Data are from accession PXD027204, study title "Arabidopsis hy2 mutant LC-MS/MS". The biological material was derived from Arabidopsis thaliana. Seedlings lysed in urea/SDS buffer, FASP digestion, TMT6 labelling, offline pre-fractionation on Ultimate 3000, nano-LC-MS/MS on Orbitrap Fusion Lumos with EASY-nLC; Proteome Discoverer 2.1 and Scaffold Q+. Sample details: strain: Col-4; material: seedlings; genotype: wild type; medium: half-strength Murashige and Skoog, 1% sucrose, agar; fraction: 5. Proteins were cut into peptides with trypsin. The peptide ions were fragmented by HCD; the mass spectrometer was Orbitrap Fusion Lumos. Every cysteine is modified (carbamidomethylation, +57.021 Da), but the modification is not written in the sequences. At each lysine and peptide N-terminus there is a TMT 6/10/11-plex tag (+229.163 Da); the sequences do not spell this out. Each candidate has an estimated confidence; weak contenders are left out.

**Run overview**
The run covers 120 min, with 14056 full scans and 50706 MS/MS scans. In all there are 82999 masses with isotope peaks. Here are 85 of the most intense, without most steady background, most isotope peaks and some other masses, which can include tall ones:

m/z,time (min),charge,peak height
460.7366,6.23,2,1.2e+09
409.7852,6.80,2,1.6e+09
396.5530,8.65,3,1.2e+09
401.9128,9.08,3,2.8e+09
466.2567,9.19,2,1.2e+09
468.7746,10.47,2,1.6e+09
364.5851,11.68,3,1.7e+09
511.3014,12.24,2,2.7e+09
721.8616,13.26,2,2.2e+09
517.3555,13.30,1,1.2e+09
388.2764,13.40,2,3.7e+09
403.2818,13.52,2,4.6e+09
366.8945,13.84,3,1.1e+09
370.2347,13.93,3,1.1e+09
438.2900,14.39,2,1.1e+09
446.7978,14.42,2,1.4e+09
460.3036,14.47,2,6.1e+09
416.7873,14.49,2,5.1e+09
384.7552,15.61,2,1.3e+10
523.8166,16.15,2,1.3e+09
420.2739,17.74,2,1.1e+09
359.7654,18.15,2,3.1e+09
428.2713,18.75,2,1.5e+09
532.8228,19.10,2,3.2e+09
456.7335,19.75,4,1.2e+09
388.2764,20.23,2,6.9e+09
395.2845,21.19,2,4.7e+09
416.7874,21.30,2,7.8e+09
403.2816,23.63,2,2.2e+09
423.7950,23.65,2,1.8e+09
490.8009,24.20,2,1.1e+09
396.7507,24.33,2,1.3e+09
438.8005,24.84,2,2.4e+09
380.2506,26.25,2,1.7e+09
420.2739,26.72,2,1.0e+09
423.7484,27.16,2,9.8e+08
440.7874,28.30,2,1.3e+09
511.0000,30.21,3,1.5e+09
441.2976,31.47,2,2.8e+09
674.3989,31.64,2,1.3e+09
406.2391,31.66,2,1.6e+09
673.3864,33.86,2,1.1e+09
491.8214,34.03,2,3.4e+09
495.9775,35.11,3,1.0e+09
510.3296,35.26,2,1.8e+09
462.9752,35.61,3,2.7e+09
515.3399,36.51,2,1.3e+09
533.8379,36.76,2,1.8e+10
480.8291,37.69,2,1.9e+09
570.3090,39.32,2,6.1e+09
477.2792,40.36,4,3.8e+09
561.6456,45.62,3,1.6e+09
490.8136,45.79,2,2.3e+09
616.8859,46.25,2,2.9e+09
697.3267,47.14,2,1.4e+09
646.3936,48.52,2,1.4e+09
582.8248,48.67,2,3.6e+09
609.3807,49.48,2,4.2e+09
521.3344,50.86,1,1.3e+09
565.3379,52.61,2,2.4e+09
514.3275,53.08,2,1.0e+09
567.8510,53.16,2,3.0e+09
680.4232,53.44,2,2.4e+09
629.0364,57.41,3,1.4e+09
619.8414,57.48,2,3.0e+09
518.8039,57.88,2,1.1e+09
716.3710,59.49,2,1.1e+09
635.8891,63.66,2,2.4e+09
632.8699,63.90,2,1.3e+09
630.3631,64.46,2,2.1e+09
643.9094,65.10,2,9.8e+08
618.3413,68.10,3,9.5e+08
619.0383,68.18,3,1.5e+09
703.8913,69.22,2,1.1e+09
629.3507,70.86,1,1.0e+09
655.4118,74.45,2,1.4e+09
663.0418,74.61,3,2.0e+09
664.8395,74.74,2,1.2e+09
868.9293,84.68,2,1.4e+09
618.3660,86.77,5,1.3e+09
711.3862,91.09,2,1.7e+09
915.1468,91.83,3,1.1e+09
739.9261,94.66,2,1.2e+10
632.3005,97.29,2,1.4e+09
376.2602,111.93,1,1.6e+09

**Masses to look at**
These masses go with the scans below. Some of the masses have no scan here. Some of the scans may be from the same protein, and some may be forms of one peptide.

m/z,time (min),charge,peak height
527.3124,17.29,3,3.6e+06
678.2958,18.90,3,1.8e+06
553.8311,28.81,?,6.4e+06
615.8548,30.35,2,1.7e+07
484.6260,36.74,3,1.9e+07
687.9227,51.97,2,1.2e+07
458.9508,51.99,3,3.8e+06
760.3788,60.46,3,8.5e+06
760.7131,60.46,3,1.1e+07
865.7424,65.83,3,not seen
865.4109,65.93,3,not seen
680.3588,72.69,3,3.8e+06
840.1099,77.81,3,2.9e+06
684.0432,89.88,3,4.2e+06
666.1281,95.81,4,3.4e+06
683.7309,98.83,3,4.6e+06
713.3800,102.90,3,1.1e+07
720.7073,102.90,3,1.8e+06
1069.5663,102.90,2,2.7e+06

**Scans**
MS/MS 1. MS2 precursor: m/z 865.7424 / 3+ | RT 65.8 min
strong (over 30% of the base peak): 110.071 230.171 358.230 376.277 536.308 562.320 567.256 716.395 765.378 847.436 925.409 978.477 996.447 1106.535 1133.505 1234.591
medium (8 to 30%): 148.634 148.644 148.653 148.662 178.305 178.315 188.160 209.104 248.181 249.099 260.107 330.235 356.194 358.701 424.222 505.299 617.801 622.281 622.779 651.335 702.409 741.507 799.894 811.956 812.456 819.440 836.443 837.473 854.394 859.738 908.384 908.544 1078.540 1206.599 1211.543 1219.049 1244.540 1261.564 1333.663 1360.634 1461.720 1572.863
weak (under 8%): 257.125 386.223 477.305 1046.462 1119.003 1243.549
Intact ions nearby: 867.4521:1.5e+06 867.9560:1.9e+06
Matched peaks:
376.277	y1+ +K
536.308	y2+ +C
651.335	y3+ +D
765.378	y4+ +N
925.409	y5+ +C
996.447	y6+ +A
1133.505	y7+ +H
567.256	y7++
1261.564	y8+ +Q
1360.634	y9+ +V
1119.003	y17++
358.230	b1+ +Q
505.299	b2+ +F
562.320	b3+ +G
716.395	b5+ +PG
847.436	b6+ +M
978.477	b7+ +M
1106.535	b8+ +Q
1234.591	b9+ +Q
1333.663	b10+ +V
1461.720	b11+ +Q
799.894	b12++ +H
908.384	y5-NH3+
1243.549	y8-H2O+
1244.540	y8-NH3+
622.281	y8-H2O++
622.779	y8-NH3++
330.235	a1+
477.305	a2+
819.440	a6+
1078.540	a8+
1206.599	a9+
859.738	p-NH3+++
209.104	internal-HA
257.125	internal-QQ
260.107	internal-MQ
356.194	internal-QQV
110.071	Imm-H
230.171	intact tag
Top hit: QFGPGMMQQVQHACNDCK with an M+1 precursor
Estimated confidence: 0.99
Also possible: n/a
Source protein: Chaperone protein dnaJ 2 (ATJ2, P42825)

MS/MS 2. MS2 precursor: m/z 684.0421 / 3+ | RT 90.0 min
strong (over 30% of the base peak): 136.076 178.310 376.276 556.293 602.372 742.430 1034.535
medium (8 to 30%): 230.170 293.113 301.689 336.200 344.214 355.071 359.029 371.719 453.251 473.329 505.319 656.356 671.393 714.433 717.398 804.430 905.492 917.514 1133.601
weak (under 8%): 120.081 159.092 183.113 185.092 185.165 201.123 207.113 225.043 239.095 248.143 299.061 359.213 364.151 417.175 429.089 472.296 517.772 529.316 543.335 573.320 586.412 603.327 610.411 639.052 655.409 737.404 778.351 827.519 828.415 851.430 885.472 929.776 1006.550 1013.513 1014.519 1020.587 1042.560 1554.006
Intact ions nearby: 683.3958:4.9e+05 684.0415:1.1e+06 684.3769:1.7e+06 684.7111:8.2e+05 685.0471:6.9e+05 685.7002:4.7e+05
Matched peaks:
376.276	y1+ +K
505.319	y2+ +E
602.372	y3+ +P
301.689	y3++
717.398	y4+ +D
804.430	y5+ +S
917.514	y6+ +L
573.320	y8++ +EV
359.213	b1+ +E
472.296	b2+ +L
543.335	b3+ +A
671.393	b4+ +Q
742.430	b5+ +A
905.492	b6+ +Y
1034.535	b7+ +E
1133.601	b8+ +V
714.433	a5+
183.113	internal-LS-H2O
201.123	internal-LS
293.113	internal-YE
364.151	internal-AYE
136.076	Imm-Y
230.170	intact tag
Top hit: ELAQAYEVLSDPEK
Estimated confidence: 0.99
Also possible: n/a
Source protein: Chaperone protein dnaJ 2 (ATJ2, P42825) (or a close relative)

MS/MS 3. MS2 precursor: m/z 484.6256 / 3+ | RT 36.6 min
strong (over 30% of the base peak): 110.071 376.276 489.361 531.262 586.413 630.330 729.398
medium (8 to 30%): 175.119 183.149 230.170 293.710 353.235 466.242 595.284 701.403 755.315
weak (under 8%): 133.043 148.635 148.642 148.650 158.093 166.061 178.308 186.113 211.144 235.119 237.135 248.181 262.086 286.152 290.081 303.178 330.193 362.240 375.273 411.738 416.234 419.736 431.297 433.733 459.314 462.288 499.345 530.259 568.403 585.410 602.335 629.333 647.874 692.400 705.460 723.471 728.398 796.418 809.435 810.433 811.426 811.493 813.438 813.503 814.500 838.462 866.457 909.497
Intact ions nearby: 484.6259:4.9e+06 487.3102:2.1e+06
Matched peaks:
376.276	y1+ +K
489.361	y2+ +L
586.413	y3+ +P
293.710	y3++
723.471	y4+ +H
362.240	y4++
416.234	b2+ +GE
531.262	b3+ +D
630.330	b4+ +V
729.398	b5+ +V
866.457	b6+ +H
433.733	b6++
568.403	y3-H2O+
705.460	y4-H2O+
602.335	a4+
701.403	a5+
838.462	a6+
183.149	internal-PL-CO
211.144	internal-PL
235.119	internal-HP
237.135	internal-VH
110.071	Imm-H
230.170	intact tag
Top hit: GEDVVHPLK
Estimated confidence: 0.99
Also possible: n/a
Source protein: Chaperone protein dnaJ 2 (ATJ2, P42825) (or a close relative)

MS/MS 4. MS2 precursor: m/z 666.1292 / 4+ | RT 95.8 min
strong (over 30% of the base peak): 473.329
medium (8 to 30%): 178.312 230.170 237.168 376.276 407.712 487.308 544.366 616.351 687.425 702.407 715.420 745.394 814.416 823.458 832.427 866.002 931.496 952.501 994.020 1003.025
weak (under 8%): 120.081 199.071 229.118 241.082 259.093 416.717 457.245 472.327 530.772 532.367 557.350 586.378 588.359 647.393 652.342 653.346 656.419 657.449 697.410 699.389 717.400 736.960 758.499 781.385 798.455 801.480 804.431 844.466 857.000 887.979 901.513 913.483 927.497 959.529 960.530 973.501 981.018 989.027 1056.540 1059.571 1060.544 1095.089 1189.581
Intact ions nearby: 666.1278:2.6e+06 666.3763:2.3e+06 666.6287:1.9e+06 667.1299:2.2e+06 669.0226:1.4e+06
Matched peaks:
376.276	y1+ +K
473.329	y2+ +P
237.168	y2++
544.366	y3+ +A
657.449	y4+ +L
758.499	y5+ +T
687.425	y8++ +KEE
736.960	y9++ +V
801.480	y10++ +E
866.002	y11++ +E
487.308	b3+ +GSL
616.351	b4+ +E
745.394	b5+ +E
832.427	b6+ +S
931.496	b7+ +V
1060.544	b8+ +E
1189.581	b9+ +E
823.458	b11++ +VK
887.979	b12++ +E
952.501	b13++ +E
1003.025	b14++ +T
1059.571	b15++ +L
1095.089	b16++ +A
857.000	y11-H2O++
814.416	b6-H2O+
913.483	b7-H2O+
994.020	b14-H2O++
588.359	a4+
717.400	a5+
804.431	a6+
229.118	internal-VE
241.082	internal-EE-H2O
259.093	internal-EE
586.378	internal-EVK
715.420	internal-EEVK
230.170	intact tag
Top hit: GSLEESVEEVKEETLAPK
Estimated confidence: 0.99
Also possible: n/a
Source protein: Regulator of chromosome condensation (RCC1) family protein (At1g19880, F4HQZ1)

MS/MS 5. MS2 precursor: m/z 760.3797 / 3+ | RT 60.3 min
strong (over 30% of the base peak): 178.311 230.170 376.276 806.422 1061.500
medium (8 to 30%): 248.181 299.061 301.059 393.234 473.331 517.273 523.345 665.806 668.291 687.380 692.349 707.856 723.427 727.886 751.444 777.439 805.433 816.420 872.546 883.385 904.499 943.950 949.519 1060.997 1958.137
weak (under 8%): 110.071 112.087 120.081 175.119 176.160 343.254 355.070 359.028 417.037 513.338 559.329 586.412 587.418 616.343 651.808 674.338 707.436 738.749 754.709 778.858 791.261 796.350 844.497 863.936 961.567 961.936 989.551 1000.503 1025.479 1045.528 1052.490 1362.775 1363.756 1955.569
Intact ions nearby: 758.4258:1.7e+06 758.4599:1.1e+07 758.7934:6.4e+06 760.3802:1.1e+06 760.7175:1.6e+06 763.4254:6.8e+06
Matched peaks:
376.276	y1+ +K
523.345	y2+ +F
723.427	y4+ +AE
949.519	y6+ +PE
806.422	y13++
863.936	y14++ +D
943.950	y15++ +C
393.234	b1+ +Y
668.291	b3+ +CD
796.350	b5+ +GA
883.385	b6+ +S
665.806	b10++
778.858	b12++ +PE
754.709	p-NH3+++
112.087	Imm-R-NH3
120.081	Imm-F
230.170	intact tag
Top hit: YCDGASFSGRPEAEFK
Estimated confidence: 0.98
Also possible: n/a
Source protein: Pectin acetylesterase 5 (PAE5, Q9SR22)

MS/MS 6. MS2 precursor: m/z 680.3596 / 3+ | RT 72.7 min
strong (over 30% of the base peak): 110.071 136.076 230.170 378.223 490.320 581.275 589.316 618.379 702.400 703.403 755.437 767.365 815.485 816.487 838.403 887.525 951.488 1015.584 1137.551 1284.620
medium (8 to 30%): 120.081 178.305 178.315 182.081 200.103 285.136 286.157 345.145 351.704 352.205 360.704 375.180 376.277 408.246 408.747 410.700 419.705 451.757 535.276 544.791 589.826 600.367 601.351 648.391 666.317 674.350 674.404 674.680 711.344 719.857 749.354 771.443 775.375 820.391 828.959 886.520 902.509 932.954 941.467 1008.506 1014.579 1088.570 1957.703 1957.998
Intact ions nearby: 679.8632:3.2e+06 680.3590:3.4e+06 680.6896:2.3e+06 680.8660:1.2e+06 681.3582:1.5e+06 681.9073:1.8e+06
Matched peaks:
376.277	y1+ +K
490.320	y2+ +N
618.379	y3+ +Q
755.437	y4+ +H
378.223	y4++
902.509	y5+ +F
451.757	y5++
1088.570	y7+ +GE
544.791	y7++
535.276	b3+ +SSM
666.317	b4+ +M
767.365	b5+ +T
838.403	b6+ +A
951.488	b7+ +I
1008.506	b8+ +G
1137.551	b9+ +E
1284.620	b10+ +F
711.344	b11++ +H
775.375	b12++ +Q
600.367	y3-H2O+
601.351	y3-NH3+
749.354	b5-H2O+
820.391	b6-H2O+
674.350	p-H2O+++
674.680	p-NH3+++
285.136	internal-FH
110.071	Imm-H
120.081	Imm-F
230.170	intact tag
Top hit: SSMMTAIGEFHQNK
Estimated confidence: 0.90
Also possible: n/a
Source protein: Pectin acetylesterase 5 (PAE5, Q9SR22)

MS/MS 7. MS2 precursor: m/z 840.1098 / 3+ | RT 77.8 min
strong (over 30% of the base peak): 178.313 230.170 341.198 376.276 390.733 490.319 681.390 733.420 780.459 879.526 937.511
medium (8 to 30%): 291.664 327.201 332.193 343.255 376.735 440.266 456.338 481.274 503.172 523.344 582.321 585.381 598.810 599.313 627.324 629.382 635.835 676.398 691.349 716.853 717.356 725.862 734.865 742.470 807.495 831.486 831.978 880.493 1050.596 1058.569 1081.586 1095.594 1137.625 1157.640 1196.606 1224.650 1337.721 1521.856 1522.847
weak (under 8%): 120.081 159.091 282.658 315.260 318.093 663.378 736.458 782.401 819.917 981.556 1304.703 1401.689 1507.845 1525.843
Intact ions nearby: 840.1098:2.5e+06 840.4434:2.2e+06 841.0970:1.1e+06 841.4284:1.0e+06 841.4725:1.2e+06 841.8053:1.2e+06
Matched peaks:
376.276	y1+ +K
490.319	y2+ +N
676.398	y3+ +W
733.420	y4+ +G
880.493	y5+ +F
937.511	y6+ +G
1050.596	y7+ +L
1137.625	y8+ +S
481.274	b2+ +NH
582.321	b3+ +T
291.664	b3++
681.390	b4+ +V
341.198	b4++
780.459	b5+ +V
390.733	b5++
879.526	b6+ +V
440.266	b6++
1081.586	b8+ +SD
1196.606	b9+ +D
598.810	b9++
627.324	b10++ +G
691.349	b11++ +Q
734.865	b12++ +S
819.917	b14++ +LG
1304.703	y10-H2O+
282.658	b3-H2O++
663.378	b4-H2O+
332.193	b4-H2O++
725.862	b12-H2O++
782.401	b13-H2O++
318.093	internal-SDD
120.081	Imm-F
159.091	Imm-W
230.170	intact tag
599.313	b9++ isotope
Top hit: NHTVVVSDDGQSLGFGWNK
Estimated confidence: 0.99
Also possible: n/a
Source protein: Regulator of chromosome condensation (RCC1) family protein (At1g19880, F4HQZ1)
Probable second peptide in the scan: LLENSSANVFK [z=2] - b2+ 456.338, y2+ 523.344, b3+ 585.381, y4+ 736.458, y5+ 807.495, y7+ 981.556, b8+ 1058.569, y8+ 1095.594, b9+ 1157.640, y9+ 1224.650, y10+ 1337.721

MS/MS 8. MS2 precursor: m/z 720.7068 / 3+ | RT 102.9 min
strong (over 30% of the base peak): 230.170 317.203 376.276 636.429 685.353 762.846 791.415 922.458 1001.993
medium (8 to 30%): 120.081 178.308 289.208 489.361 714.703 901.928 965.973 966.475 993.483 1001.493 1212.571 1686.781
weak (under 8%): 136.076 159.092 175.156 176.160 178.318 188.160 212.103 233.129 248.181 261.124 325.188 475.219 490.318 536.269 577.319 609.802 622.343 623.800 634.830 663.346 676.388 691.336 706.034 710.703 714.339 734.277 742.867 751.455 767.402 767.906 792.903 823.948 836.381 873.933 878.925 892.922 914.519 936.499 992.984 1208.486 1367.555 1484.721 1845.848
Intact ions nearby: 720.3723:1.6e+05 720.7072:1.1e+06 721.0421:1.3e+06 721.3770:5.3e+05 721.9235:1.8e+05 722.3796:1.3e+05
Matched peaks:
376.276	y1+ +K
489.361	y2+ +L
636.429	y3+ +F
936.499	y5+ +YD(+21.98)
634.830	y8++ +NAF
685.353	y9++ +T
1484.721	y10+ +D
742.867	y10++
873.933	y12++ +YV
922.458	y13++ +P
317.203	b1+ +S
577.319	b3+ +PY
676.388	b4+ +V
791.415	b5+ +D
289.208	a1+
714.703	p-H2O+++
233.129	internal-PY-CO
261.124	internal-PY
475.219	internal-PYVD
120.081	Imm-F
136.076	Imm-Y
230.170	intact tag
Top hit: SPYVDTNAFYDFLK with a sodium ion in place of a proton (+21.982 Da); the site is not settled
Estimated confidence: 0.90
Also possible: n/a
Source protein: Probable transcription factor At1g61730 (At1g61730, Q9SYA9)

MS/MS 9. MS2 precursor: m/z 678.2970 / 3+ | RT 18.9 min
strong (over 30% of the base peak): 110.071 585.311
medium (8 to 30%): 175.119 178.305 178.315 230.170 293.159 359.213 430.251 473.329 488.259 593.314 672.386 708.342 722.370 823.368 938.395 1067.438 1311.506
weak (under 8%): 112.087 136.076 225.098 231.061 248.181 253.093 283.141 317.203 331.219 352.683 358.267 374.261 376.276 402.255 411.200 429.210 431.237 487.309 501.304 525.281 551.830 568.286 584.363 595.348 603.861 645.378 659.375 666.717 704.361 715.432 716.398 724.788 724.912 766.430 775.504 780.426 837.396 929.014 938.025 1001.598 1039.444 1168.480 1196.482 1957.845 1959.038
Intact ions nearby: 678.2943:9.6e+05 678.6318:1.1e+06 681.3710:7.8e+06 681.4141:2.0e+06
Matched peaks:
175.119	y1+ +R
431.237	y4+ +GAQ
488.259	y5+ +G
585.311	y6+ +P
293.159	y6++
722.370	y7+ +H
837.396	y8+ +D
359.213	b1+ +E
430.251	b2+ +A
593.314	b3+ +Y
708.342	b4+ +D
823.368	b5+ +D
938.395	b6+ +D
1067.438	b7+ +E
1196.482	b8+ +E
1311.506	b9+ +D
724.788	b10++ +H
568.286	y6-NH3+
331.219	a1+
402.255	a2+
1039.444	a7+
1168.480	a8+
225.098	internal-DH-CO
231.061	internal-DD
253.093	internal-DH
283.141	internal-PGGA
411.200	internal-PGGAQ
110.071	Imm-H
112.087	Imm-R-NH3
136.076	Imm-Y
230.170	intact tag
Top hit: EAYDDDEEDHPGGAQR
Estimated confidence: 0.99
Also possible: n/a
Source protein: Chaperone protein dnaJ 2 (ATJ2, P42825)

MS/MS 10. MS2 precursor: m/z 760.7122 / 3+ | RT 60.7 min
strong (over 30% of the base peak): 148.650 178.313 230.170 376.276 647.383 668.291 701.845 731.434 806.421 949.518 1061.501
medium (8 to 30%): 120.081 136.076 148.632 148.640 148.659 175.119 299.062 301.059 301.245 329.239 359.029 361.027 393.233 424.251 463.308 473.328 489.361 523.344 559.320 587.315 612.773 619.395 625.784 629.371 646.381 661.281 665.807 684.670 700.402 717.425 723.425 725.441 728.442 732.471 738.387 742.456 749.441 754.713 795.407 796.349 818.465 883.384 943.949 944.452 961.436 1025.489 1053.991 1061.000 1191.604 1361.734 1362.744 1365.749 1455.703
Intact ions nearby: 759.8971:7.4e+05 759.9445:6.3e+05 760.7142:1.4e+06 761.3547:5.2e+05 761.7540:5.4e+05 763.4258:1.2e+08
Matched peaks:
376.276	y1+ +K
523.344	y2+ +F
723.425	y4+ +AE
949.518	y6+ +PE
806.421	y13++
943.949	y15++ +CD
393.233	b1+ +Y
668.291	b3+ +CD
796.349	b5+ +GA
883.384	b6+ +S
665.807	b10++
120.081	Imm-F
136.076	Imm-Y
230.170	intact tag
944.452	y15++ isotope
Top hit: YCDGASFSGRPEAEFK with an M+1 precursor
Estimated confidence: 0.99
Also possible: n/a
Source protein: Pectin acetylesterase 5 (PAE5, Q9SR22)

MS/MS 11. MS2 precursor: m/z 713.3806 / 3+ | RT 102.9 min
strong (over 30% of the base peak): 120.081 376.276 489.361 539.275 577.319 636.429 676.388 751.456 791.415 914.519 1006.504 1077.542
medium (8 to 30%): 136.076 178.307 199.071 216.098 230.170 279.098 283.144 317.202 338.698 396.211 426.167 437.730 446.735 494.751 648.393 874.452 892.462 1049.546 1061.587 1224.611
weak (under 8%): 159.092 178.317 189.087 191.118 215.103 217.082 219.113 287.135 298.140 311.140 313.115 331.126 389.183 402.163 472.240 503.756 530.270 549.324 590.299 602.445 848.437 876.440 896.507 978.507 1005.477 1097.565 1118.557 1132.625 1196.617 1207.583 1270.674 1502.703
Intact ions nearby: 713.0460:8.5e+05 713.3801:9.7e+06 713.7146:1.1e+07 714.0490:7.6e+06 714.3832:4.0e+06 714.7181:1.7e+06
Relative to scan 8, the neutral mass is about 21.98 Da lighter. Shared peaks include scan 8's b1+, b3+, b4+, b5+, y1+, y2+ and y3+. Moved by the same mass: scan 8's y5+ to 914.519.
Matched peaks:
376.276	y1+ +K
489.361	y2+ +L
636.429	y3+ +F
751.456	y4+ +D
914.519	y5+ +Y
1061.587	y6+ +F
1132.625	y7+ +A
317.202	b1+ +S
577.319	b3+ +PY
676.388	b4+ +V
791.415	b5+ +D
892.462	b6+ +T
1006.504	b7+ +N
1077.542	b8+ +A
1224.611	b9+ +F
1502.703	b11+ +YD
896.507	y5-H2O+
874.452	b6-H2O+
1207.583	b9-NH3+
549.324	a3+
648.393	a4+
978.507	a7+
1049.546	a8+
1196.617	a9+
189.087	internal-DT-CO
191.118	internal-AF-CO
199.071	internal-DT-H2O
215.103	internal-VD
216.098	internal-TN
217.082	internal-DT
219.113	internal-AF
279.098	internal-YD
283.144	internal-FY-CO
287.135	internal-TNA
311.140	internal-FY
313.115	internal-DTN-H2O
331.126	internal-DTN
402.163	internal-DTNA
426.167	internal-FYD
120.081	Imm-F
136.076	Imm-Y
230.170	intact tag
Top hit: SPYVDTNAFYDFLK
Estimated confidence: 0.99
Also possible: n/a
Source protein: Probable transcription factor At1g61730 (At1g61730, Q9SYA9)

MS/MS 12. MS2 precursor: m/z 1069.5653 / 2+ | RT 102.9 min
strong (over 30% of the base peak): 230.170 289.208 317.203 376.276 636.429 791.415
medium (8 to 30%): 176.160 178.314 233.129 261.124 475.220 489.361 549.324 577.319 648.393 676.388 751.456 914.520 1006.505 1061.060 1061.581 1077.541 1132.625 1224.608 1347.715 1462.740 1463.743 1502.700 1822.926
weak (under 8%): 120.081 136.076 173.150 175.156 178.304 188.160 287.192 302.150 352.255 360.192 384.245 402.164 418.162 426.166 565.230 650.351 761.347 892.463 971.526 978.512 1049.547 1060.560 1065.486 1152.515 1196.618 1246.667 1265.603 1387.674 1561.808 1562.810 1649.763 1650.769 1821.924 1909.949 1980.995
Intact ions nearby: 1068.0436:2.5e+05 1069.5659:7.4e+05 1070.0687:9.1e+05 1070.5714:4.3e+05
The same neutral mass as scan 11, in a different charge state and at about the same time. Recurring here: that scan's b11+, y1+, y2+, y3+, y4+, y5+, y6+ and y7+.
Matched peaks:
376.276	y1+ +K
489.361	y2+ +L
636.429	y3+ +F
751.456	y4+ +D
914.520	y5+ +Y
1061.581	y6+ +F
1132.625	y7+ +A
1246.667	y8+ +N
1347.715	y9+ +T
1462.740	y10+ +D
1561.808	y11+ +V
1821.924	y13+ +PY
317.203	b1+ +S
577.319	b3+ +PY
676.388	b4+ +V
791.415	b5+ +D
892.463	b6+ +T
1006.505	b7+ +N
1077.541	b8+ +A
1224.608	b9+ +F
1387.674	b10+ +Y
1502.700	b11+ +D
1649.763	b12+ +F
289.208	a1+
549.324	a3+
648.393	a4+
978.512	a7+
1049.547	a8+
1196.618	a9+
1060.560	p-H2O++
1061.060	p-NH3++
233.129	internal-PY-CO
261.124	internal-PY
360.192	internal-PYV
402.164	internal-DTNA
426.166	internal-FYD
475.220	internal-PYVD
120.081	Imm-F
136.076	Imm-Y
230.170	intact tag
1463.743	y10+ isotope
1562.810	y11+ isotope
1650.769	b12+ isotope
1822.926	y13+ isotope
Top hit: SPYVDTNAFYDFLK
Estimated confidence: 0.99
Also possible: n/a
Source protein: Probable transcription factor At1g61730 (At1g61730, Q9SYA9)

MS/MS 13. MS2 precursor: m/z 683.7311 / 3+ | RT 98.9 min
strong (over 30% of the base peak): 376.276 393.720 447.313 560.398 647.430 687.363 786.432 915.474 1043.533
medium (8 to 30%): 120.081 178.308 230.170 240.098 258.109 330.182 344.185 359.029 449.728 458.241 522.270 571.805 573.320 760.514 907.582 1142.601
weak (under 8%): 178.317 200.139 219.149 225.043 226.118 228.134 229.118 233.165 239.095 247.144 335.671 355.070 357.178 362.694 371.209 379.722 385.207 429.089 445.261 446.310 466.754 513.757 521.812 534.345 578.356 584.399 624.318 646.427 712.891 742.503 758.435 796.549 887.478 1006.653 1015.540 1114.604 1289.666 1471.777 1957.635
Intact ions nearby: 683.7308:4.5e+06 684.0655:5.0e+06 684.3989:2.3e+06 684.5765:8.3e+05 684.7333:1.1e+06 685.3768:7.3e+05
Matched peaks:
376.276	y1+ +K
447.313	y2+ +A
560.398	y3+ +I
647.430	y4+ +S
760.514	y5+ +L
907.582	y6+ +F
1006.653	y7+ +V
445.261	b2+ +TN
573.320	b3+ +Q
687.363	b4+ +N
786.432	b5+ +V
915.474	b6+ +E
1043.533	b7+ +Q
1142.601	b8+ +V
1289.666	b9+ +F
742.503	y5-H2O+
1471.777	b11-H2O+
758.435	a5+
887.478	a6+
1015.540	a7+
1114.604	a8+
200.139	internal-QV-CO
219.149	internal-VF-CO
228.134	internal-QV
229.118	internal-VE
240.098	internal-EQ-H2O
247.144	internal-VF
258.109	internal-EQ
357.178	internal-VEQ
120.081	Imm-F
230.170	intact tag
Top hit: TNQNVEQVFLSIAK
Estimated confidence: 0.99
Also possible: n/a
Source protein: Ras-related protein RABE1e (RABE1E, Q9SF91)

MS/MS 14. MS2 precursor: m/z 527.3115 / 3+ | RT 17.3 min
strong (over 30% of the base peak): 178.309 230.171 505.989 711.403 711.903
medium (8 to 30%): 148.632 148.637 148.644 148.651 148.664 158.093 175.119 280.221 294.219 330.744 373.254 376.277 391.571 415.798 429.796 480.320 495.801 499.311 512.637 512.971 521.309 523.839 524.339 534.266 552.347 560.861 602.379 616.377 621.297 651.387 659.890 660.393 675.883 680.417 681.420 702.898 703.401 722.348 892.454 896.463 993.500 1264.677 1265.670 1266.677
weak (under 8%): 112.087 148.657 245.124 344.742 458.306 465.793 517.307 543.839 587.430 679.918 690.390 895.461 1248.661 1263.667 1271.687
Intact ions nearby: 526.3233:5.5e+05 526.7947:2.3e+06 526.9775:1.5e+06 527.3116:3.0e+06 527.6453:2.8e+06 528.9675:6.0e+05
Matched peaks:
175.119	y1+ +R
534.266	y5+
621.297	y6+ +S
722.348	y7+ +T
892.454	y9+ +GL
993.500	y10+ +T
587.430	b1+ +K
294.219	b1++
344.742	b2++ +T
373.254	b3++ +G
429.796	b4++ +L
480.320	b5++ +T
523.839	b6++ +S
552.347	b7++ +G
616.377	b8++ +Q
659.890	b9++ +S
158.093	y1-NH3+
245.124	y2-NH3+
543.839	b7-NH3++
521.309	p-H2O+++
112.087	Imm-R-NH3
230.171	intact tag
660.393	b9++ isotope
Top hit: KTGLTSGQSSR
Estimated confidence: 0.99
Also possible: n/a
Source protein: Protein IWS1 homolog 1 (IWS1, F4ICK8)

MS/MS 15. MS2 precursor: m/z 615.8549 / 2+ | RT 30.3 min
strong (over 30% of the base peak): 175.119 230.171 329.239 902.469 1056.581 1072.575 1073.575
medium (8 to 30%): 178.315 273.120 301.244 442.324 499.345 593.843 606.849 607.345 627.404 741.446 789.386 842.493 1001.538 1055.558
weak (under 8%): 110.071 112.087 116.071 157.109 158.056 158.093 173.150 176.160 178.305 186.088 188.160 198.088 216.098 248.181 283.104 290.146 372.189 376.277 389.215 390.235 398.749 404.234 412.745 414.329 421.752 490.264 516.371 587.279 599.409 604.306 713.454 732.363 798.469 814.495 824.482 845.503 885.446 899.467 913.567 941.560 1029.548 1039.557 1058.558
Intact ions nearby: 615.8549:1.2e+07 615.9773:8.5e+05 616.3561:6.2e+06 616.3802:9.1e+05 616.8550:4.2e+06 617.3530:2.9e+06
Matched peaks:
175.119	y1+ +R
290.146	y2+ +D
389.215	y3+ +V
490.264	y4+ +T
604.306	y5+ +N
732.363	y6+ +Q
789.386	y7+ +G
902.469	y8+ +L
329.239	b1+ +V
442.324	b2+ +L
499.345	b3+ +G
627.404	b4+ +Q
741.446	b5+ +N
842.493	b6+ +T
941.560	b7+ +V
1056.581	b8+ +D
157.109	y1-H2O+
158.093	y1-NH3+
273.120	y2-NH3+
372.189	y3-NH3+
587.279	y5-NH3+
885.446	y8-NH3+
824.482	b6-H2O+
1039.557	b8-NH3+
301.244	a1+
414.329	a2+
599.409	a4+
713.454	a5+
814.495	a6+
913.567	a7+
606.849	p-H2O++
607.345	p-NH3++
186.088	internal-GQ
198.088	internal-NT-H2O
216.098	internal-NT
112.087	Imm-R-NH3
230.171	intact tag
Top hit: VLGQNTVDR
Estimated confidence: 0.99
Also possible: n/a
Source protein: 25S rRNA (cytosine-C(5))-methyltransferase NOP2A (NOP2A, Q9FG73)

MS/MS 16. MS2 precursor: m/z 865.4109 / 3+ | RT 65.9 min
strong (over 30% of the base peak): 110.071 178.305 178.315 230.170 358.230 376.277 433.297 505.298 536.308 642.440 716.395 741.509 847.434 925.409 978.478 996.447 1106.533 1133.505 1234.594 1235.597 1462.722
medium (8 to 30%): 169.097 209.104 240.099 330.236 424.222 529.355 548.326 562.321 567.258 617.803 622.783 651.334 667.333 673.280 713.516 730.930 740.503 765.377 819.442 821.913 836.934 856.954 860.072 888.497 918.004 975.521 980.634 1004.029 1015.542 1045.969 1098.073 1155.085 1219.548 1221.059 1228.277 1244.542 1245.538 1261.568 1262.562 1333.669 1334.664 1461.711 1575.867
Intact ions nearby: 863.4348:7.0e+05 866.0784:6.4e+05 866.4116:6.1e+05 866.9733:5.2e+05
Matched peaks:
376.277	y1+ +K
536.308	y2+ +C
651.334	y3+ +D
765.377	y4+ +N
925.409	y5+ +C
996.447	y6+ +A
1133.505	y7+ +H
567.258	y7++
1261.568	y8+ +Q
358.230	b1+ +Q
505.298	b2+ +F
562.321	b3+ +G
716.395	b5+ +PG
847.434	b6+ +M
978.478	b7+ +M
1106.533	b8+ +Q
1234.594	b9+ +Q
1333.669	b10+ +V
1461.711	b11+ +Q
1244.542	y8-NH3+
330.236	a1+
819.442	a6+
209.104	internal-HA
673.280	internal-PGMMQQ
110.071	Imm-H
230.170	intact tag
1235.597	b9+ isotope
1262.562	y8+ isotope
1334.664	b10+ isotope
Top hit: QFGPGMMQQVQHACNDCK
Estimated confidence: 0.99
Also possible: n/a
Source protein: Chaperone protein dnaJ 2 (ATJ2, P42825)

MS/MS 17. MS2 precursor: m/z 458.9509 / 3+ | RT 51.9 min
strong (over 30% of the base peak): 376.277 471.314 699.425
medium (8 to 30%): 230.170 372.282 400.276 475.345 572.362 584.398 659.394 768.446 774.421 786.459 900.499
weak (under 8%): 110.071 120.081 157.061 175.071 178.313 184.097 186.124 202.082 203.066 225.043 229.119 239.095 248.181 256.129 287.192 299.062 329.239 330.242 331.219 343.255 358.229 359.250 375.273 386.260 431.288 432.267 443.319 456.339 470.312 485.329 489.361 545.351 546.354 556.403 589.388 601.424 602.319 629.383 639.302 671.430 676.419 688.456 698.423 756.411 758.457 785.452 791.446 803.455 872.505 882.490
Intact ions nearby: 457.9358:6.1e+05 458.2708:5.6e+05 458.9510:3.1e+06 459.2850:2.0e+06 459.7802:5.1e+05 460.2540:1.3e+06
Matched peaks:
376.277	y1+ +K
475.345	y2+ +V
589.388	y3+ +N
676.419	y4+ +S
791.446	y5+ +D
287.192	b1+ +G
400.276	b2+ +I
471.314	b3+ +A
584.398	b4+ +L
699.425	b5+ +D
786.459	b6+ +S
900.499	b7+ +N
359.250	y1-NH3+
572.362	y3-NH3+
659.394	y4-NH3+
774.421	y5-NH3+
768.446	b6-H2O+
882.490	b7-H2O+
372.282	a2+
443.319	a3+
556.403	a4+
671.430	a5+
758.457	a6+
872.505	a7+
175.071	internal-DS-CO
202.082	internal-SN
203.066	internal-DS
229.119	internal-LD
230.170	intact tag
Top hit: GIALDSNVK
Estimated confidence: 0.99
Also possible: n/a
Source protein: Probable transcription factor At1g61730 (At1g61730, Q9SYA9)

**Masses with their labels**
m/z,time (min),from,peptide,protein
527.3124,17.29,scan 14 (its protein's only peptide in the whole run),KTGLTSGQSSR,IWS1 (rests on one peptide)
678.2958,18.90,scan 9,EAYDDDEEDHPGGAQR,ATJ2
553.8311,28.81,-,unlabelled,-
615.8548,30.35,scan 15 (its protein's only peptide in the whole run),VLGQNTVDR,NOP2A (rests on one peptide)
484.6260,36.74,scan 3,GEDVVHPLK,ATJ2 (or a close relative)
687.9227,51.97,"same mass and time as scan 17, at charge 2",GIALDSNVK,At1g61730
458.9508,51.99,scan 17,GIALDSNVK,At1g61730
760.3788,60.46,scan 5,YCDGASFSGRPEAEFK,PAE5
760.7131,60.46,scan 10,YCDGASFSGRPEAEFK with an M+1 precursor,PAE5
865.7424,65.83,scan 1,QFGPGMMQQVQHACNDCK with an M+1 precursor,ATJ2
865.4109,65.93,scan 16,QFGPGMMQQVQHACNDCK,ATJ2
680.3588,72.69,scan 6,SSMMTAIGEFHQNK,PAE5
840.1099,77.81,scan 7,NHTVVVSDDGQSLGFGWNK,Regulator of chromosome condensation (RCC1) family protein (F4HQZ1)
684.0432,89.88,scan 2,ELAQAYEVLSDPEK,ATJ2 (or a close relative)
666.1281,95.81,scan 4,GSLEESVEEVKEETLAPK,Regulator of chromosome condensation (RCC1) family protein (F4HQZ1)
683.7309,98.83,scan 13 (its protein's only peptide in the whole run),TNQNVEQVFLSIAK,RABE1E (rests on one peptide)
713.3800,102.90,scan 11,SPYVDTNAFYDFLK,At1g61730
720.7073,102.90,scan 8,"SPYVDTNAFYDFLK plus a sodium ion in place of a proton (+21.982 Da), site not determined",At1g61730
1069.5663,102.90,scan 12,SPYVDTNAFYDFLK,At1g61730

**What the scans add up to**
- Scans 1, 2, 3, 9 and 16: 4 peptides of Chaperone protein dnaJ 2 (ATJ2, P42825). These scans cover residues 54-67, 119-127, 179-196 and 398-413 of its 419 residues. 2 of the peptides could also come from a close relative.
- Scans 4 and 7: 2 peptides of Regulator of chromosome condensation (RCC1) family protein (At1g19880, F4HQZ1). These scans cover residues 120-138 and 425-442 of its 538 residues.
- Scans 5, 6 and 10: 2 peptides of Pectin acetylesterase 5 (PAE5, Q9SR22). These scans cover residues 157-172 and 347-360 of its 427 residues.
- Scans 8, 11, 12 and 17: 2 peptides of Probable transcription factor At1g61730 (At1g61730, Q9SYA9). These scans cover residues 181-194 and 248-256 of its 376 residues.